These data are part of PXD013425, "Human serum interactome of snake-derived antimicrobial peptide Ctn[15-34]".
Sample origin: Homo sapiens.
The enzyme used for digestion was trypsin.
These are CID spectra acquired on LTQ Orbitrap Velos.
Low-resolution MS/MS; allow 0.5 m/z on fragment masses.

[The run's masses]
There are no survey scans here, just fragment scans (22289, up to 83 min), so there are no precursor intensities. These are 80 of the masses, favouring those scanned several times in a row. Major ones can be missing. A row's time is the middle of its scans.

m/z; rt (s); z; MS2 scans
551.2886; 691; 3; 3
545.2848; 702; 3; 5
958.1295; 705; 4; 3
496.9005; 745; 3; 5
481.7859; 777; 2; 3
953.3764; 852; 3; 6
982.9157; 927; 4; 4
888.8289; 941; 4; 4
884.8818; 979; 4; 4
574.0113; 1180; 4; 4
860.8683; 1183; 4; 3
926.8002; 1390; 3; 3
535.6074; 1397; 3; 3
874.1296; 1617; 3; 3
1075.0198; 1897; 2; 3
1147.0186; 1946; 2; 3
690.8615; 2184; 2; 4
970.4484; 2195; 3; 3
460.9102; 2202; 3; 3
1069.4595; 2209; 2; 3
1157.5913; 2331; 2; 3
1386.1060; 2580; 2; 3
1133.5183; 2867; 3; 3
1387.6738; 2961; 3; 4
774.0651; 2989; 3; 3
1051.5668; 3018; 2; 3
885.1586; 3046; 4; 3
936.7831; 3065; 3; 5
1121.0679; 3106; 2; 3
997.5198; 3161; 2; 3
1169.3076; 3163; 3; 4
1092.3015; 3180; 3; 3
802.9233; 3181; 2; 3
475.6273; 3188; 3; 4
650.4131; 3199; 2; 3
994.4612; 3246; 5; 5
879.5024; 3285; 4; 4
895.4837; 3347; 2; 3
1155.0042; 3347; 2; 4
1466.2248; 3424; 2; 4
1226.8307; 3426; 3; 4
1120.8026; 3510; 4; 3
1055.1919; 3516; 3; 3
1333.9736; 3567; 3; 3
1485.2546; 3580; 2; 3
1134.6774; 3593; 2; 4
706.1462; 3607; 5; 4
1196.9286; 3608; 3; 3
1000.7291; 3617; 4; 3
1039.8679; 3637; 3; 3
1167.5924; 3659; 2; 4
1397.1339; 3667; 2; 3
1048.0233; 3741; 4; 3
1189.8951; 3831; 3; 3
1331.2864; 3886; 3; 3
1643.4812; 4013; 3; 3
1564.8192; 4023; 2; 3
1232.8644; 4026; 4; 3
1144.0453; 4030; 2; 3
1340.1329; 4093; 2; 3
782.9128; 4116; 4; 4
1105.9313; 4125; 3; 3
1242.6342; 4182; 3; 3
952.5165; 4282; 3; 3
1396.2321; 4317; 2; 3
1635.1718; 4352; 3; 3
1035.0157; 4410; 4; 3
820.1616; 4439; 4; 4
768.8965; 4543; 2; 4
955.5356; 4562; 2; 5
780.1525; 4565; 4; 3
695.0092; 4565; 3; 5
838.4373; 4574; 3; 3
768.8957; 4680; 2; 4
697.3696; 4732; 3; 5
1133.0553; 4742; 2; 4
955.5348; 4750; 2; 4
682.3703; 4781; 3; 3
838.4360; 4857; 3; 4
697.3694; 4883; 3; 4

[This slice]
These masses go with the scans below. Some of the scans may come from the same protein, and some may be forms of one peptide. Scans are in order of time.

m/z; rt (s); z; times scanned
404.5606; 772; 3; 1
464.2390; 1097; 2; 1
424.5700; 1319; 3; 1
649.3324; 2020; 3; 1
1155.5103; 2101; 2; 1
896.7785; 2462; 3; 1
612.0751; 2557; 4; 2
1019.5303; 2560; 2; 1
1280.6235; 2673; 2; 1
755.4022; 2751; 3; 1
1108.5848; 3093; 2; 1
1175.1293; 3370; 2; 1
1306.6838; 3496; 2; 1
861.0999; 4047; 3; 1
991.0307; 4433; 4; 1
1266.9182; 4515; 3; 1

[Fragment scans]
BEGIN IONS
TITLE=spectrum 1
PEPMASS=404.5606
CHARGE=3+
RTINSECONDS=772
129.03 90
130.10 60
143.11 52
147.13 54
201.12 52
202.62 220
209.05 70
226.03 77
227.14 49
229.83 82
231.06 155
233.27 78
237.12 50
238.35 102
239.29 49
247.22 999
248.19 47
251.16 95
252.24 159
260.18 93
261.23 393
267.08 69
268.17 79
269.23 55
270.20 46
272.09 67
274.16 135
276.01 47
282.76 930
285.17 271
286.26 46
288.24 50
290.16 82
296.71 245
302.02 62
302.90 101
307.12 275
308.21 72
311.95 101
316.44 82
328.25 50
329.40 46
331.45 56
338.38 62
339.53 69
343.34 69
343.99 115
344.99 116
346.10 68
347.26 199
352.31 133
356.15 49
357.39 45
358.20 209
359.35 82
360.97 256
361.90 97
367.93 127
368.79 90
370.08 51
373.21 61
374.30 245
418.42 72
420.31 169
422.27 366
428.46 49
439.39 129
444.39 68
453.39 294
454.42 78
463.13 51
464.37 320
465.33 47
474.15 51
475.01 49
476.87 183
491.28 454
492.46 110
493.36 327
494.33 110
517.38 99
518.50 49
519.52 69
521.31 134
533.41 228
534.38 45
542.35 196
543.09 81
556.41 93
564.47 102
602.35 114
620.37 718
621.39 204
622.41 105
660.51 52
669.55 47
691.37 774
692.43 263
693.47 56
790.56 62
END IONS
What it could be: {"RKHVAEAIC[Carbamidomethyl]K": "99%"}
From: Apolipoprotein B-100 (APOB, P04114)
What each peak is:
  147.13 y1 +K
  307.12 y2 +C[Carbamidomethyl]
  420.31 y3 +I
  491.28 y4 +A
  620.37 y5 +E
  691.37 y6 +A
  464.37 y8++ +HV
  285.17 b2 +RK
  422.27 b3 +H
  521.31 b4 +V
  261.23 b4++
  296.71 b5++ +A
  453.39 b8++ +EAI
  533.41 b9++ +C[Carbamidomethyl]
  290.16 y2-NH3
  268.17 b2-NH3
  493.36 a4
  492.46 y4 isotope
  621.39 y5 isotope
  692.43 y6 isotope

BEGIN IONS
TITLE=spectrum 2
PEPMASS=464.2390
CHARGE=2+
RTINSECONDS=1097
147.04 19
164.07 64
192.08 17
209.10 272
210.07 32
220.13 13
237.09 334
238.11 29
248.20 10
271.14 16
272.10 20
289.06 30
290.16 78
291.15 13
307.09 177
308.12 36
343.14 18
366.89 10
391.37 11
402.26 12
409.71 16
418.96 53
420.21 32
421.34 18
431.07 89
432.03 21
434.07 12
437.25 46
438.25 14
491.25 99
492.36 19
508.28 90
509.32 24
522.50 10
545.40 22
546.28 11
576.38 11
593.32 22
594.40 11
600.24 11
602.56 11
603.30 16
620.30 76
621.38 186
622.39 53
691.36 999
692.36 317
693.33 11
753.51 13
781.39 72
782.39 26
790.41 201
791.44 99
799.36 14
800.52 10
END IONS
Relative to scan 1, the neutral mass is about 284.20 Da lighter. Shared peaks include that scan's y2, y4, y5 and y6. Shifted by that mass: that scan's b4 to 237.09 (b2 here).
What it could be: {"HVAEAIC[Carbamidomethyl]K": "99%"}
From: Apolipoprotein B-100 (APOB, P04114)
What each peak is:
  307.09 y2 +C[Carbamidomethyl]K
  491.25 y4 +AI
  620.30 y5 +E
  691.36 y6 +A
  790.41 y7 +V
  237.09 b2 +HV
  308.12 b3 +A
  437.25 b4 +E
  508.28 b5 +A
  621.38 b6 +I
  781.39 b7 +C[Carbamidomethyl]
  289.06 y2-H2O
  209.10 a2
  593.32 a6
  438.25 b4 isotope
  492.36 y4 isotope
  509.32 b5 isotope
  622.39 b6 isotope
  692.36 y6 isotope
  782.39 b7 isotope
  791.44 y7 isotope

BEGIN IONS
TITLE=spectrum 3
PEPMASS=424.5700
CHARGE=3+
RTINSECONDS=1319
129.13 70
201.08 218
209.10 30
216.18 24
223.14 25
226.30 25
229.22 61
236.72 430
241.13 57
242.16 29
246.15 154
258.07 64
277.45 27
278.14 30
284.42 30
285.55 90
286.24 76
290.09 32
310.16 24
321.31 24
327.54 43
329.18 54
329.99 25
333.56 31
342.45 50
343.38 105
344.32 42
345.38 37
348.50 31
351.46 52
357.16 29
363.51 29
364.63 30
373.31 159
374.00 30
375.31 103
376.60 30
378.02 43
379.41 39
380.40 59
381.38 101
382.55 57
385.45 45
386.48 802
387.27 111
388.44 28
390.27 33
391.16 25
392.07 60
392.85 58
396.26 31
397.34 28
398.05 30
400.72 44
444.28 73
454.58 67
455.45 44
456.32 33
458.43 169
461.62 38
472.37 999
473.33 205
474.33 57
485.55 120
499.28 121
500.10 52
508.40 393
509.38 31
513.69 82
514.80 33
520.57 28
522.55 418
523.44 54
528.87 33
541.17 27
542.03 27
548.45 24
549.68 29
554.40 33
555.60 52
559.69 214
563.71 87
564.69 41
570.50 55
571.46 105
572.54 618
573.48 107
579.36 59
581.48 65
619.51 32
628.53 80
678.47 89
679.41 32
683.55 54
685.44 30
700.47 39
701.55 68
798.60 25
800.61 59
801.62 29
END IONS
What it could be: {"DLKSKEVPEAR": "99%"}
From: Apolipoprotein B-100 (APOB, P04114)
What each peak is:
  246.15 y2 +AR
  375.31 y3 +E
  472.37 y4 +P
  236.72 y4++
  571.46 y5 +V
  700.47 y6 +E
  458.43 y8++ +SK
  522.55 y9++ +K
  386.48 y10+++ +L
  444.28 b4
  572.54 b5 +K
  701.55 b6 +E
  800.61 b7 +V
  473.33 y4 isotope
  573.48 b5 isotope
  801.62 b7 isotope

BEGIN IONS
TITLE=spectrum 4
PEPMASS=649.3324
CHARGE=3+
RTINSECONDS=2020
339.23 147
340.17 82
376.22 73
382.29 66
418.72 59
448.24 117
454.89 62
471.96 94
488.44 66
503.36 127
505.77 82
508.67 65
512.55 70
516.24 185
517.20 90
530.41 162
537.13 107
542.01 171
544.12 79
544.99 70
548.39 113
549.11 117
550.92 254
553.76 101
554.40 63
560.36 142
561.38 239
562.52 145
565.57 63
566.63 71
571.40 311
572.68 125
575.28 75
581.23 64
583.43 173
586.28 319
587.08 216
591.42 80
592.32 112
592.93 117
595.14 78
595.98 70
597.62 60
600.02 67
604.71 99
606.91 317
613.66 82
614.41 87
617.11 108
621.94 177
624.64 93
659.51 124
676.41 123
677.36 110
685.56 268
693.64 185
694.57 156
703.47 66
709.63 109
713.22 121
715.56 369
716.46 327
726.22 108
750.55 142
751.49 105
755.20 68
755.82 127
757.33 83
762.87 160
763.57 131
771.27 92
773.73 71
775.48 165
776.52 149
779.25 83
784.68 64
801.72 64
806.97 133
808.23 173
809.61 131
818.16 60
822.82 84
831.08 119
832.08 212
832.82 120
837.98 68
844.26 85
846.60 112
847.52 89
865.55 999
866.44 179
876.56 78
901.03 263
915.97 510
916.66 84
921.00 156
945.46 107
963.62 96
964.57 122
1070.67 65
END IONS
What it could be: {"SRATLYALSHAVN[Deamidated]NYHK": "85%", "SRATLYALSHAVNN[Deamidated]YHK": "10%"}
The doubt is over which residue is modified.
From: Apolipoprotein B-100 (APOB, P04114)
What each peak is, assuming the first:
  561.38 y4
  676.41 y5 +N[Deamidated]
  775.48 y6 +V
  846.60 y7 +A
  1070.67 y9 +SH
  592.32 y10++ +L
  709.63 y12++ +YA
  382.29 b7++
  876.56 b8 +L
  963.62 b9 +S
  550.92 b10++ +H
  586.28 b11++ +A
  693.64 b13++ +VN[Deamidated]
  750.55 b14++ +N
  832.08 b15++ +Y

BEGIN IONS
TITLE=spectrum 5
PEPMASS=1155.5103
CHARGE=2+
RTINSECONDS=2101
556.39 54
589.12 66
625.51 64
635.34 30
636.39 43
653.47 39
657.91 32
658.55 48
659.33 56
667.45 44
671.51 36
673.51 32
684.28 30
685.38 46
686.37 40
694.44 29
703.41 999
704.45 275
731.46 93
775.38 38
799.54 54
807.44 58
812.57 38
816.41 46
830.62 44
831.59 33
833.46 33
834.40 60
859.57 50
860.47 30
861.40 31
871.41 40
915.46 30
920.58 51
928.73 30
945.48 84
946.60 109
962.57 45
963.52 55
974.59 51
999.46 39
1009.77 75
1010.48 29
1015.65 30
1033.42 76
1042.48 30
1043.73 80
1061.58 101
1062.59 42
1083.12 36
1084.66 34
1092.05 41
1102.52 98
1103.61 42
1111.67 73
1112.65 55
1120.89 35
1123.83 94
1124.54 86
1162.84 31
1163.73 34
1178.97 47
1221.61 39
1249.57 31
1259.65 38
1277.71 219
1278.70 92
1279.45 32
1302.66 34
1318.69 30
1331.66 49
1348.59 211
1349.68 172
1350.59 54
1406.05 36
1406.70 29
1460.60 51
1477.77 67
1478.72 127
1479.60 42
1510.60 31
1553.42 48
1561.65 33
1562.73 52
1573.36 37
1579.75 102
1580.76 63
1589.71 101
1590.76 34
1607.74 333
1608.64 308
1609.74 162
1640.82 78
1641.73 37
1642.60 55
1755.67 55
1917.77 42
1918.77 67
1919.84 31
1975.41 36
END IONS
What it could be: not identified

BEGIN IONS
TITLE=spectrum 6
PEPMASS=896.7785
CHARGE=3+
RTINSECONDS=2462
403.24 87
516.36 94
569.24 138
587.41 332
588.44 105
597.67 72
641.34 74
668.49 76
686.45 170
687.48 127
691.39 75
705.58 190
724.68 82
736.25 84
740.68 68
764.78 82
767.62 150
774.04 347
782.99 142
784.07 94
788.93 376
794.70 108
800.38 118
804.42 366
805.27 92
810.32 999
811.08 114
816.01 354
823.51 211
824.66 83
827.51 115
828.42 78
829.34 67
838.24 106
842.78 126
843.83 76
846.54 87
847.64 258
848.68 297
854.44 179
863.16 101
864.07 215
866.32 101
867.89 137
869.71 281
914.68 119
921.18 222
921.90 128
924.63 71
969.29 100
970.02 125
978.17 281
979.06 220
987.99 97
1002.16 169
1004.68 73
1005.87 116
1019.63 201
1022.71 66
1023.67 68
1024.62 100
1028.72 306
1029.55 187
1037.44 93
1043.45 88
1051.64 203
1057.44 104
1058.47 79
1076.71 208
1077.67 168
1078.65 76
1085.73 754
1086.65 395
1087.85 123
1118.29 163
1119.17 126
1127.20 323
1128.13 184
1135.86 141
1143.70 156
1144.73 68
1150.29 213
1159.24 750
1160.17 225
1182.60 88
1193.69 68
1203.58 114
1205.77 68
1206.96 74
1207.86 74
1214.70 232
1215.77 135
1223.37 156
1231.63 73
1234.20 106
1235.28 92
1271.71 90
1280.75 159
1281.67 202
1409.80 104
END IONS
What it could be: {"SGVQM[Oxidation]NTNFFHESGLEAHVALKAGK": "99%"}
From: Apolipoprotein B-100 (APOB, P04114)
What each peak is:
  403.24 y4
  516.36 y5 +L
  587.41 y6 +A
  686.45 y7 +V
  823.51 y8 +H
  1023.67 y10 +EA
  1193.69 y12 +GL
  597.67 y12++
  1280.75 y13 +S
  641.34 y13++
  1409.80 y14 +E
  705.58 y14++
  774.04 y15++ +H
  847.64 y16++ +F
  921.18 y17++ +F
  978.17 y18++ +N
  1028.72 y19++ +T
  1085.73 y20++ +N
  1159.24 y21++ +M[Oxidation]
  1223.37 y22++ +Q
  816.01 y22+++
  1002.16 b18++
  1051.64 b19++ +V
  1143.70 b21++ +AL
  1271.71 b24++ +KAG
  924.63 b17-H2O++
  588.44 y6 isotope
  824.66 y8 isotope

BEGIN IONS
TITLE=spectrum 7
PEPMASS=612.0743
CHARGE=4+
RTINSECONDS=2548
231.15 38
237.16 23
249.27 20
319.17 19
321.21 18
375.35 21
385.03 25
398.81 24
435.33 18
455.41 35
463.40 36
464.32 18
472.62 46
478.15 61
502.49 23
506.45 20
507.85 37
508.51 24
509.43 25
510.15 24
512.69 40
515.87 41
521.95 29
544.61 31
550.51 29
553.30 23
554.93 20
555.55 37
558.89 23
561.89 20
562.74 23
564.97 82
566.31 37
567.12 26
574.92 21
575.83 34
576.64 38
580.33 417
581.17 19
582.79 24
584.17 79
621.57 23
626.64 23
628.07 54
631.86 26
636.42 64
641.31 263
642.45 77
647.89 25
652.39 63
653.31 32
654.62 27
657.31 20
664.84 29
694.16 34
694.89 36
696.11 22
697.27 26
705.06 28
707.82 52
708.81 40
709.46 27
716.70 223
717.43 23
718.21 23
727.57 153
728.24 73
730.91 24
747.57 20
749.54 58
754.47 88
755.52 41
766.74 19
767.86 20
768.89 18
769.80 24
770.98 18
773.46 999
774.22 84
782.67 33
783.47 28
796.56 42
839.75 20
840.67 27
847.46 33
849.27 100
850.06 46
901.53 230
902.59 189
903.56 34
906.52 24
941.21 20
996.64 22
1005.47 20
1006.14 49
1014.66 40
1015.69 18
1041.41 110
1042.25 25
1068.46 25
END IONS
What it could be: {"KHVAEAIC[Carbamidomethyl]KEQHLFLPFSYK": "99%"}
From: Apolipoprotein B-100 (APOB, P04114)
What each peak is:
  641.31 y5
  754.47 y6 +L
  901.53 y7 +F
  1014.66 y8 +L
  849.27 y13++
  1041.41 y17++
  727.57 y18+++ +V
  636.42 b6
  749.54 b7 +I
  647.89 b11++
  716.70 b12++ +H
  564.97 b14+++ +LF
  642.45 y5 isotope
  755.52 y6 isotope
  1015.69 y8 isotope

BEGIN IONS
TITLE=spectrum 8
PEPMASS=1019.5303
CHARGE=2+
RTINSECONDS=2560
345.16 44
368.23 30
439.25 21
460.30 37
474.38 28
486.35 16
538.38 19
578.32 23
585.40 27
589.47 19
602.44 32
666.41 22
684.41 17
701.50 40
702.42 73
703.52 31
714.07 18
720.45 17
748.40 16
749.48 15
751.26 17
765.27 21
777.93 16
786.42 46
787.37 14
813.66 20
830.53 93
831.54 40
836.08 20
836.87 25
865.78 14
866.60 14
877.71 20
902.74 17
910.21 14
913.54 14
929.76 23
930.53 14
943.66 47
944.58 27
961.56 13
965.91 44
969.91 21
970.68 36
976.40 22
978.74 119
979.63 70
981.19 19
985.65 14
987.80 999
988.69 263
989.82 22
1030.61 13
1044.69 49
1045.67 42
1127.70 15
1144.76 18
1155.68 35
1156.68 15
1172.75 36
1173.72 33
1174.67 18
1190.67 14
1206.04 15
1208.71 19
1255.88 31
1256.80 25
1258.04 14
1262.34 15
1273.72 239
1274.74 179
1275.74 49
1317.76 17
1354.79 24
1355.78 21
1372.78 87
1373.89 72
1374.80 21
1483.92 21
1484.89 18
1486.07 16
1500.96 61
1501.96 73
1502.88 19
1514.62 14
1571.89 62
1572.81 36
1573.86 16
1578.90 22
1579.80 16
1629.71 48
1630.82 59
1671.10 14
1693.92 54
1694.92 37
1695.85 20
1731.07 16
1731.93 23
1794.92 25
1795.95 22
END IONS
What it could be: {"YGM[Oxidation]VAQVTQTLKLEDTPK": "99%"}
From: Apolipoprotein B-100 (APOB, P04114)
What each peak is:
  345.16 y3 +TPK
  460.30 y4 +D
  702.42 y6 +LE
  830.53 y7 +K
  943.66 y8 +L
  1044.69 y9 +T
  1172.75 y10 +Q
  1273.72 y11 +T
  1372.78 y12 +V
  1500.96 y13 +Q
  1571.89 y14 +A
  368.23 b3 +YGM[Oxidation]
  666.41 b6 +VAQ
  765.27 b7 +V
  1578.90 b14
  1693.92 b15 +D
  1794.92 b16 +T
  1155.68 y10-NH3
  1255.88 y11-H2O
  1354.79 y12-H2O
  1483.92 y13-NH3
  439.25 a4
  703.52 y6 isotope
  831.54 y7 isotope
  944.58 y8 isotope
  1156.68 y10-NH3 isotope
  1173.72 y10 isotope
  1274.74 y11 isotope
  1373.89 y12 isotope
  1484.89 y13-NH3 isotope
  1572.81 y14 isotope
  1579.80 b14 isotope
  1694.92 b15 isotope
  1795.95 b16 isotope

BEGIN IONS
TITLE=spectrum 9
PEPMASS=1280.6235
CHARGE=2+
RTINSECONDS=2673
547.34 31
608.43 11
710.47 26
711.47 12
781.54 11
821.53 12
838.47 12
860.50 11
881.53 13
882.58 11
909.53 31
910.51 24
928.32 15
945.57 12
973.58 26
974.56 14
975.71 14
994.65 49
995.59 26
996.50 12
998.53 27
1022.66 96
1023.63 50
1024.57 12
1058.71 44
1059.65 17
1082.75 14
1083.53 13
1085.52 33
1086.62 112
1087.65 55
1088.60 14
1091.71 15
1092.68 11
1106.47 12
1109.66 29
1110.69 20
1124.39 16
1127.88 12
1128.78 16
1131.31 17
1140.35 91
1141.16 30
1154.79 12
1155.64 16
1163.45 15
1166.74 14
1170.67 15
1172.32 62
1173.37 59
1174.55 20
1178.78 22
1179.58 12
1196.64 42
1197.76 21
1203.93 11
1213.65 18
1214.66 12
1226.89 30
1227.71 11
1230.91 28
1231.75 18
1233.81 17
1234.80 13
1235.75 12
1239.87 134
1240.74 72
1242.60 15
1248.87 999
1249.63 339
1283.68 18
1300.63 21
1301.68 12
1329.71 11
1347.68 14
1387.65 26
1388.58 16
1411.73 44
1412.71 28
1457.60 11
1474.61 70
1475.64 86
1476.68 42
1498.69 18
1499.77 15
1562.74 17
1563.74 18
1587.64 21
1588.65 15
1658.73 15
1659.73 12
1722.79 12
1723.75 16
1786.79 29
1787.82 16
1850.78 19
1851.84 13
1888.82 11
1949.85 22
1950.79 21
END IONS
What it could be: {"GM[Oxidation]TRPLSTLISSSQSC[Carbamidomethyl]QYTLDAK": "99%"}
From: Apolipoprotein B-100 (APOB, P04114)
What each peak is:
  547.34 y5
  710.47 y6 +Y
  998.53 y8 +C[Carbamidomethyl]Q
  1085.52 y9 +S
  1300.63 y11 +SQ
  1387.65 y12 +S
  1474.61 y13 +S
  1587.64 y14 +I
  1178.78 y21++
  973.58 b9
  1086.62 b10 +I
  1475.64 b14
  1196.64 y10-NH3
  1058.71 a10
  711.47 y6 isotope
  974.56 b9 isotope
  1087.65 b10 isotope
  1197.76 y10-NH3 isotope
  1301.68 y11 isotope
  1388.58 y12 isotope
  1476.68 b14 isotope
  1588.65 y14 isotope

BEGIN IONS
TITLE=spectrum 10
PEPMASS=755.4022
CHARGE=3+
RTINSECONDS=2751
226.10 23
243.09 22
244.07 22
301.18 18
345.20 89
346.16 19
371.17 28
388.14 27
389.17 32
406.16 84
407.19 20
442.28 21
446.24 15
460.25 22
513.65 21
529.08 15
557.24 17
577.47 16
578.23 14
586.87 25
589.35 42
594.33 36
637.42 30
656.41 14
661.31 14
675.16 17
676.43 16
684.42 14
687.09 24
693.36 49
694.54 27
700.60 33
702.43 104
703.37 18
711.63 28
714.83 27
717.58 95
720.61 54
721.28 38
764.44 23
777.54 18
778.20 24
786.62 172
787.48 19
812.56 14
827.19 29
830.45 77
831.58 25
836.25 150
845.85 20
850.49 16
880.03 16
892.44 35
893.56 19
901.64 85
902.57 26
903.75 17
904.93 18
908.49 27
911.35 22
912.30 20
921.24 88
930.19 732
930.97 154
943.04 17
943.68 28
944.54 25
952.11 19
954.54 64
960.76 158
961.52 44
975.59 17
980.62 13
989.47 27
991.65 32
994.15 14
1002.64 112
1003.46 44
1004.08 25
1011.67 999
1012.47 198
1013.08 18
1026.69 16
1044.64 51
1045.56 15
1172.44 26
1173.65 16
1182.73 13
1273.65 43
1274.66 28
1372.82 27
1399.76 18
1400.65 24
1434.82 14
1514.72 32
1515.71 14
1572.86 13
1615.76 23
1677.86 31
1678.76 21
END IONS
Against scan 8, this peptide measures about 226.14 Da heavier. The peaks in common include that scan's y3, y4, y6, y7, y8, y9, y11 and y12. Moved by the same mass: that scan's b3 to 594.33 (b5 here), b6 to 892.44 (b8 here), b7 to 991.65 (b9 here).
What it could be: {"NKYGMVAQVTQTLKLEDTPK": "99%"}
From: Apolipoprotein B-100 (APOB, P04114)
What each peak is:
  345.20 y3 +TPK
  460.25 y4 +D
  589.35 y5 +E
  702.43 y6 +L
  830.45 y7 +K
  943.68 y8 +L
  1044.64 y9 +T
  586.87 y10++ +Q
  1273.65 y11 +T
  637.42 y11++
  1372.82 y12 +V
  687.09 y12++
  786.62 y14++ +AQ
  836.25 y15++ +V
  901.64 y16++ +M
  930.19 y17++ +G
  1011.67 y18++ +Y
  717.58 y19+++ +K
  243.09 b2 +NK
  406.16 b3 +Y
  594.33 b5 +GM
  693.36 b6 +V
  764.44 b7 +A
  892.44 b8 +Q
  991.65 b9 +V
  960.76 b17++
  442.28 y4-H2O
  921.24 y17-H2O++
  388.14 b3-H2O
  389.17 b3-NH3
  407.19 b3 isotope
  694.54 b6 isotope
  703.37 y6 isotope
  831.58 y7 isotope
  893.56 b8 isotope
  1045.56 y9 isotope
  1274.66 y11 isotope

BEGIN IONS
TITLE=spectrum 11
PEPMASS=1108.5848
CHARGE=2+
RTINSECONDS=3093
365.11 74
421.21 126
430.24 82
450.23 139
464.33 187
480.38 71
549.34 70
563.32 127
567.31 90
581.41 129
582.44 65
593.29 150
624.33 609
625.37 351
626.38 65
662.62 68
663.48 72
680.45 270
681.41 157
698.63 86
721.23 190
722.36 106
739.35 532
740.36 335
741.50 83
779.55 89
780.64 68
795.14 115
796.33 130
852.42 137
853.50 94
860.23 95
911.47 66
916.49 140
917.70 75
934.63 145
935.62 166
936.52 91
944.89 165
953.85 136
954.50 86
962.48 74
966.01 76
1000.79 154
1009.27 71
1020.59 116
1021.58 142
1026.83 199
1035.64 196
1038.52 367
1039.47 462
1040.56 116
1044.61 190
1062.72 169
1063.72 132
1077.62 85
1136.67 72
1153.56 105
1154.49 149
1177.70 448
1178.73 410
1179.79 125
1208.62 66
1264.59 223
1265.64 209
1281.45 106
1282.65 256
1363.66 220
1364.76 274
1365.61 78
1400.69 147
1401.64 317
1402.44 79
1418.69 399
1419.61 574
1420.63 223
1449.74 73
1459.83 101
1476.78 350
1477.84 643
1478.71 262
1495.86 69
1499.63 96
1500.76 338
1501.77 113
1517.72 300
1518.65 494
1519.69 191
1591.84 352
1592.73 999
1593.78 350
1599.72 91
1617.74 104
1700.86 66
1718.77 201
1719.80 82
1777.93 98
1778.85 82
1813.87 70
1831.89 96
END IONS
What it could be: {"VVSVLTVVHQ[Deamidated]DWLN[Deamidated]GKEYK": "80%"}
From: Immunoglobulin heavy constant gamma 2 (IGHG2, P01859), if the peptide is right
What each peak is:
  567.31 y4
  624.33 y5 +G
  739.35 y6 +N[Deamidated]
  852.42 y7 +L
  1038.52 y8 +W
  1153.56 y9 +D
  1282.65 y10 +Q[Deamidated]
  1419.61 y11 +H
  1518.65 y12 +V
  1617.74 y13 +V
  1718.77 y14 +T
  1831.89 y15 +L
  966.01 y16++ +V
  934.63 b9
  1364.76 b12 +Q[Deamidated]DW
  1477.84 b13 +L
  1592.73 b14 +N[Deamidated]
  1777.93 b16 +GK
  421.21 y3-H2O
  549.34 y4-H2O
  1020.59 y8-H2O
  1021.58 y8-NH3
  1136.67 y9-NH3
  1264.59 y10-H2O
  1599.72 y13-H2O
  1700.86 y14-H2O
  1813.87 y15-H2O
  480.38 b5-H2O
  581.41 b6-H2O
  680.45 b7-H2O
  779.55 b8-H2O
  1459.83 b13-H2O
  1449.74 a13
  916.49 y15++ or b9-H2O
  1035.64 a10 or b18++
  582.44 b6-H2O isotope
  681.41 b7-H2O isotope
  853.50 y7 isotope
  1265.64 y10-H2O isotope
  1365.61 b12 isotope
  1420.63 y11 isotope
  1478.71 b13 isotope
  1519.69 y12 isotope
  1593.78 b14 isotope
  1719.80 y14 isotope
  1778.85 b16 isotope

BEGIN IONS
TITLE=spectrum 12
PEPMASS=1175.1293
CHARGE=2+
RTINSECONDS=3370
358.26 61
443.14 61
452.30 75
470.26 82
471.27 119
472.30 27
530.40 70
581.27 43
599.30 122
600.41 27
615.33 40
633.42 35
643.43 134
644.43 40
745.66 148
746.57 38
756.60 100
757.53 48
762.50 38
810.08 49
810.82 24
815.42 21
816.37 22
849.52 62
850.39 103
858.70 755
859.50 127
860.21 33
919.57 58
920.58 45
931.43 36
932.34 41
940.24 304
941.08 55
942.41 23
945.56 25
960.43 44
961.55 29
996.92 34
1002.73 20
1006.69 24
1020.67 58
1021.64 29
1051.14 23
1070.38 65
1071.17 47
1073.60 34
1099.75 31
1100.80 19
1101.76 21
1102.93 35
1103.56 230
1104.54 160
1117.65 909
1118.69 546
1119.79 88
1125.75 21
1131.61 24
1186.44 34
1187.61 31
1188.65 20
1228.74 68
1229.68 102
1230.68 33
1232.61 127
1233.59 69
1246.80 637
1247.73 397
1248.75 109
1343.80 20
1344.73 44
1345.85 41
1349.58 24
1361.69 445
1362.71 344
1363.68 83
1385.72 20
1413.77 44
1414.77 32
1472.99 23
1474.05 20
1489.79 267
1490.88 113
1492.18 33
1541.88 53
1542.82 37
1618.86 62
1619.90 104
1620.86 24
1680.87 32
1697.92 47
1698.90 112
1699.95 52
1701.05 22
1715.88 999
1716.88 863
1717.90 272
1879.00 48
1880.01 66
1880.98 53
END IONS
What it could be: {"[Gln->pyro-Glu]-QVFLYPEKDEPTYILNIKR": "99%"}
From: Apolipoprotein B-100 (APOB, P04114)
What each peak is:
  530.40 y4
  643.43 y5 +L
  756.60 y6 +I
  919.57 y7 +Y
  1020.67 y8 +T
  1117.65 y9 +P
  1246.80 y10 +E
  1361.69 y11 +D
  1489.79 y12 +K
  745.66 y12++
  1618.86 y13 +E
  810.08 y13++
  1715.88 y14 +P
  858.70 y14++
  1879.00 y15 +Y
  940.24 y15++
  358.26 b3 +[Gln->pyro-Glu]-QVF
  471.27 b4 +L
  1103.56 b9
  1232.61 b10 +E
  1099.75 y9-H2O
  1228.74 y10-H2O
  1229.68 y10-NH3
  1343.80 y11-H2O
  1344.73 y11-NH3
  1697.92 y14-H2O
  1698.90 y14-NH3
  960.43 a8
  472.30 b4 isotope
  644.43 y5 isotope
  757.53 y6 isotope
  1021.64 y8 isotope
  1100.80 y9-H2O isotope
  1104.54 b9 isotope
  1118.69 y9 isotope
  1230.68 y10-NH3 isotope
  1233.59 b10 isotope
  1247.73 y10 isotope
  1345.85 y11-NH3 isotope
  1362.71 y11 isotope
  1490.88 y12 isotope
  1699.95 y14-NH3 isotope
  1716.88 y14 isotope
  1880.01 y15 isotope

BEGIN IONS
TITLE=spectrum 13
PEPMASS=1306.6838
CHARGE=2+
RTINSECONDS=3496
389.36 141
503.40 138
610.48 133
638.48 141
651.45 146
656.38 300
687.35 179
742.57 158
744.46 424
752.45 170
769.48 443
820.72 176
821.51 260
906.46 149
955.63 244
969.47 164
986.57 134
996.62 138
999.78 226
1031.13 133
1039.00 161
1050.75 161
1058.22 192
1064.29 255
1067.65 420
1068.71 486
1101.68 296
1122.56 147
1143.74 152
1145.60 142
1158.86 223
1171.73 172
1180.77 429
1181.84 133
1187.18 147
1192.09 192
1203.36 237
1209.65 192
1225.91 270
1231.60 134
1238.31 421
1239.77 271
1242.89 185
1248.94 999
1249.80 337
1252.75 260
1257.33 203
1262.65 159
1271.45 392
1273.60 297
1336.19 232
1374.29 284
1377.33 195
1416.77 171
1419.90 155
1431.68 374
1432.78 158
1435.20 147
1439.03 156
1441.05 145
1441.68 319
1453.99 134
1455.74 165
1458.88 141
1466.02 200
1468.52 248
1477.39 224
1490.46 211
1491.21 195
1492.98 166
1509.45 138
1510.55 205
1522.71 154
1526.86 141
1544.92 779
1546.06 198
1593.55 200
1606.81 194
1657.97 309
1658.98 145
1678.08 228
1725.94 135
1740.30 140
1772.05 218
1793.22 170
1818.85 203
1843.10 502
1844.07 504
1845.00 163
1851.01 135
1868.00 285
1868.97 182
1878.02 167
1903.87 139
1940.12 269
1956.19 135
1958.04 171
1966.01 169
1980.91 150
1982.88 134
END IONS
What it could be: {"NFVASHIANILNSEELDIQDLKK with an M+1 precursor": "80%"}
From: Apolipoprotein B-100 (APOB, P04114), if the peptide is right
What each peak is:
  503.40 y4
  744.46 y6 +IQ
  1101.68 y9 +ELD
  1431.68 y12 +NSE
  1544.92 y13 +L
  1657.97 y14 +I
  1772.05 y15 +N
  1843.10 y16 +A
  1956.19 y17 +I
  656.38 b6
  769.48 b7 +I
  1067.65 b10 +ANI
  1180.77 b11 +L
  1868.00 b17
  955.63 y8-NH3
  1526.86 y13-H2O
  638.48 b6-H2O
  752.45 b7-NH3
  1851.01 b17-NH3
  820.72 b15++ or y14-H2O++
  1181.84 b11 isotope
  1432.78 y12 isotope
  1546.06 y13 isotope
  1658.98 y14 isotope
  1844.07 y16 isotope
  1868.97 b17 isotope

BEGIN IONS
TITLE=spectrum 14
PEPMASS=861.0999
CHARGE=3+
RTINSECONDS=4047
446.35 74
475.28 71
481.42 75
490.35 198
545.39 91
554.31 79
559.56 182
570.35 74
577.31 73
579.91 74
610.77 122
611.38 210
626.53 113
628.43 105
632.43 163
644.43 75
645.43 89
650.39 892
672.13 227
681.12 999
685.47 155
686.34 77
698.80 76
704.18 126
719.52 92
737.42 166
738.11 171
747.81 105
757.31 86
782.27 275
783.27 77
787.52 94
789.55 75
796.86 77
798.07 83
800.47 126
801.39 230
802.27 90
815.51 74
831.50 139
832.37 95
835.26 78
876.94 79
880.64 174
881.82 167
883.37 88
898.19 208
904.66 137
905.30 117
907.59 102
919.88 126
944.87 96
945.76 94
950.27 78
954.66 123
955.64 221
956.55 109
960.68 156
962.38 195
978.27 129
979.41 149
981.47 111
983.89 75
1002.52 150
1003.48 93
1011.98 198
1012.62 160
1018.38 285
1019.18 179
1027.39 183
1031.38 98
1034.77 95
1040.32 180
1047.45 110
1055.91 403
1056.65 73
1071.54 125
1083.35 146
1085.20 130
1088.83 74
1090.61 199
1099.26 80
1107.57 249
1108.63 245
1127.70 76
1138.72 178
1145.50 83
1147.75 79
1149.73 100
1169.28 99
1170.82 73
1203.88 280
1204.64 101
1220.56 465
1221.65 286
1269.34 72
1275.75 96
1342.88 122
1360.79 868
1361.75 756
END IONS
What it could be: {"QSM[Oxidation]TLSSEVQIPDFDVDLGTILR with an M+1 precursor": "85%"}
From: Apolipoprotein B-100 (APOB, P04114)
What each peak is:
  559.56 y5
  787.52 y7 +DL
  632.43 y11++
  1360.79 y12 +P
  681.12 y12++
  737.42 y13++ +I
  577.31 b5
  979.41 b9
  1107.57 b10 +Q
  1220.56 b11 +I
  610.77 b11++
  1040.32 b19++
  1203.88 b22++ +TIL
  446.35 b4-H2O
  650.39 b12-H2O++
  1002.52 y18++ or b18-H2O++
  1090.61 b20++ or b10-NH3
  1221.65 b11 isotope
  1361.75 y12 isotope

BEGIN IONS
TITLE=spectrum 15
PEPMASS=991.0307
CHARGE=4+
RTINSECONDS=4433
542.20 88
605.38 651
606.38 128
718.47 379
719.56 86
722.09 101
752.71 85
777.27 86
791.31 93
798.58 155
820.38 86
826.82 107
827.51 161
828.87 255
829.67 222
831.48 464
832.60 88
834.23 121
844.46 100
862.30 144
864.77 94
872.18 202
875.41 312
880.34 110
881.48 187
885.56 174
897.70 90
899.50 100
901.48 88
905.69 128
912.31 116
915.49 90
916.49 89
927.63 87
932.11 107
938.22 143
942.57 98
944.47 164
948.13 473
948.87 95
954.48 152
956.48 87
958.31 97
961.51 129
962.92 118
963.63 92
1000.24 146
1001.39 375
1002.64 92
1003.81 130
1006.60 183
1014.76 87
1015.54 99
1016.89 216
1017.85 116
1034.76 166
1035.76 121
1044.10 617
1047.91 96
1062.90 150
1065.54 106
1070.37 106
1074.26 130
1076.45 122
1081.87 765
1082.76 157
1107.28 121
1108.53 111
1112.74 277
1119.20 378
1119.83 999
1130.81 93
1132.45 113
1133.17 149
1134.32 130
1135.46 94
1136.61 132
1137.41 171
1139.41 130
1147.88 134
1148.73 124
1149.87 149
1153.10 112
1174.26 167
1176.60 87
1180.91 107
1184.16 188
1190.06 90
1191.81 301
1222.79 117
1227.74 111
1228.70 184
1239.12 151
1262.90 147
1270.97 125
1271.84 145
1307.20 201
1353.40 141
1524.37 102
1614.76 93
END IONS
What it could be: {"AGVKLEVANM[Oxidation]QAELVAKPSVSVEFVTNMGIIIPDFAR with an M+1 precursor": "85%"}
From: Apolipoprotein B-100 (APOB, P04114)
What each peak is:
  605.38 y5
  718.47 y6 +I
  831.48 y7 +I
  1228.70 b12
  1070.37 b21++
  1119.83 b22++ +V
  1184.16 b23++ +E
  1307.20 b25++ +FV
  1044.10 b30+++
  1081.87 b31+++ +I
  927.63 y8-NH3
  606.38 y5 isotope
  719.56 y6 isotope
  832.60 y7 isotope

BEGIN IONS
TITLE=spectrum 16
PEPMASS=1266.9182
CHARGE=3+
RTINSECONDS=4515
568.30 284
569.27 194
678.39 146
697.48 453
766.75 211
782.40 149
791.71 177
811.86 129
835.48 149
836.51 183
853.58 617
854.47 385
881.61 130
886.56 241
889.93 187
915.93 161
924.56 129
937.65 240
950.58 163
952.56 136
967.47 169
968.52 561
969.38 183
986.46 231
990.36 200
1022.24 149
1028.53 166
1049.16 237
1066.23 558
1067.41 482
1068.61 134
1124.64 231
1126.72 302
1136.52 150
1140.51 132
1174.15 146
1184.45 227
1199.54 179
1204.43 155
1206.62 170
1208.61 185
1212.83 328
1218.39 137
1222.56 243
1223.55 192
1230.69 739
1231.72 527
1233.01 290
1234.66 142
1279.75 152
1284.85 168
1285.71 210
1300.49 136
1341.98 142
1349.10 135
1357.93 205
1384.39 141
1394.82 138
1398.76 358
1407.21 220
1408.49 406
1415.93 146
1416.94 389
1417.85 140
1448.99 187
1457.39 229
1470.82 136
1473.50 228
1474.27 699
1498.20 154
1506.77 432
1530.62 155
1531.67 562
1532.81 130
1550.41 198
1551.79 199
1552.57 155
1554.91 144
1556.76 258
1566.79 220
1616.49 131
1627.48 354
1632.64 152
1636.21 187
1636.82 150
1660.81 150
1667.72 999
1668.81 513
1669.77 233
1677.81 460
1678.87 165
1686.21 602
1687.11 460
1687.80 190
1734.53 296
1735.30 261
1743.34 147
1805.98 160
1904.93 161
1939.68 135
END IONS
What it could be: {"TPEVTC[Carbamidomethyl]VVVDVSHEDPEVQFN[Deamidated]WYVDGVEVHNAK": "25%", "TPEVTC[Carbamidomethyl]VVVDVSHEDPEVQ[Deamidated]FNWYVDGVEVHNAK": "20%"}
The doubt is over which residue is modified.
From: Immunoglobulin heavy constant gamma 2 (IGHG2, P01859), if the peptide is right
What each peak is, assuming the first:
  568.30 y5
  697.48 y6 +E
  853.58 y8 +GV
  968.52 y9 +D
  1230.69 y11 +YV
  1531.67 y13 +N[Deamidated]W
  1300.49 y22++
  1457.39 y25++ +VDV
  1506.77 y26++ +V
  1636.21 y28++ +C[Carbamidomethyl]V
  886.56 b8
  1199.54 b11 +VDV
  1667.72 b15
  1551.79 b27++
  1616.49 b28++ +E
  1734.53 b30++ +VH
  835.48 y8-H2O
  836.51 y8-NH3
  950.58 y9-H2O
  1660.81 y14-H2O
  967.47 b9-H2O
  1398.76 y12-H2O or y24-H2O++
  854.47 y8 isotope
  969.38 y9 isotope
  1231.72 y11 isotope
  1532.81 y13 isotope
  1668.81 b15 isotope

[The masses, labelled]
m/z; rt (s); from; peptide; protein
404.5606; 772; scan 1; RKHVAEAIC[Carbamidomethyl]K; APOB
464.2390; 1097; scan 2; HVAEAIC[Carbamidomethyl]K; APOB
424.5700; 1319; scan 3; DLKSKEVPEAR; APOB
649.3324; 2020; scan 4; SRATLYALSHAVN[Deamidated]NYHK (site uncertain); APOB
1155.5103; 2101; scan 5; unlabelled; -
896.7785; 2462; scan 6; SGVQM[Oxidation]NTNFFHESGLEAHVALKAGK; APOB
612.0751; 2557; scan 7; KHVAEAIC[Carbamidomethyl]KEQHLFLPFSYK; APOB
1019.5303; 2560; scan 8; YGM[Oxidation]VAQVTQTLKLEDTPK; APOB
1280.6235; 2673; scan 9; GM[Oxidation]TRPLSTLISSSQSC[Carbamidomethyl]QYTLDAK; APOB
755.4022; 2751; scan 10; NKYGMVAQVTQTLKLEDTPK; APOB
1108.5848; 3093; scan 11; VVSVLTVVHQ[Deamidated]DWLN[Deamidated]GKEYK (uncertain); IGHG2, if the peptide is right
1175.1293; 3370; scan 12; [Gln->pyro-Glu]-QVFLYPEKDEPTYILNIKR; APOB
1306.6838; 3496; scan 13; NFVASHIANILNSEELDIQDLKK with an M+1 precursor (uncertain); APOB, if the peptide is right
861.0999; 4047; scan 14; QSM[Oxidation]TLSSEVQIPDFDVDLGTILR with an M+1 precursor; APOB
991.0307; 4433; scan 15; AGVKLEVANM[Oxidation]QAELVAKPSVSVEFVTNMGIIIPDFAR with an M+1 precursor; APOB
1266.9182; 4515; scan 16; TPEVTC[Carbamidomethyl]VVVDVSHEDPEVQFN[Deamidated]WYVDGVEVHNAK (only a guess); IGHG2, if the peptide is right

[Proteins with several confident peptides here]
- Scans 1, 2, 3, 4, 6, 7, 8, 9, 10, 12, 14 and 15: 12 peptides of Apolipoprotein B-100 (APOB, P04114). These scans cover residues 140-158, 230-293, 438-454, 764-774, 860-921 and 1056-1078 of its 4563 residues. Scan 13 may belong here too.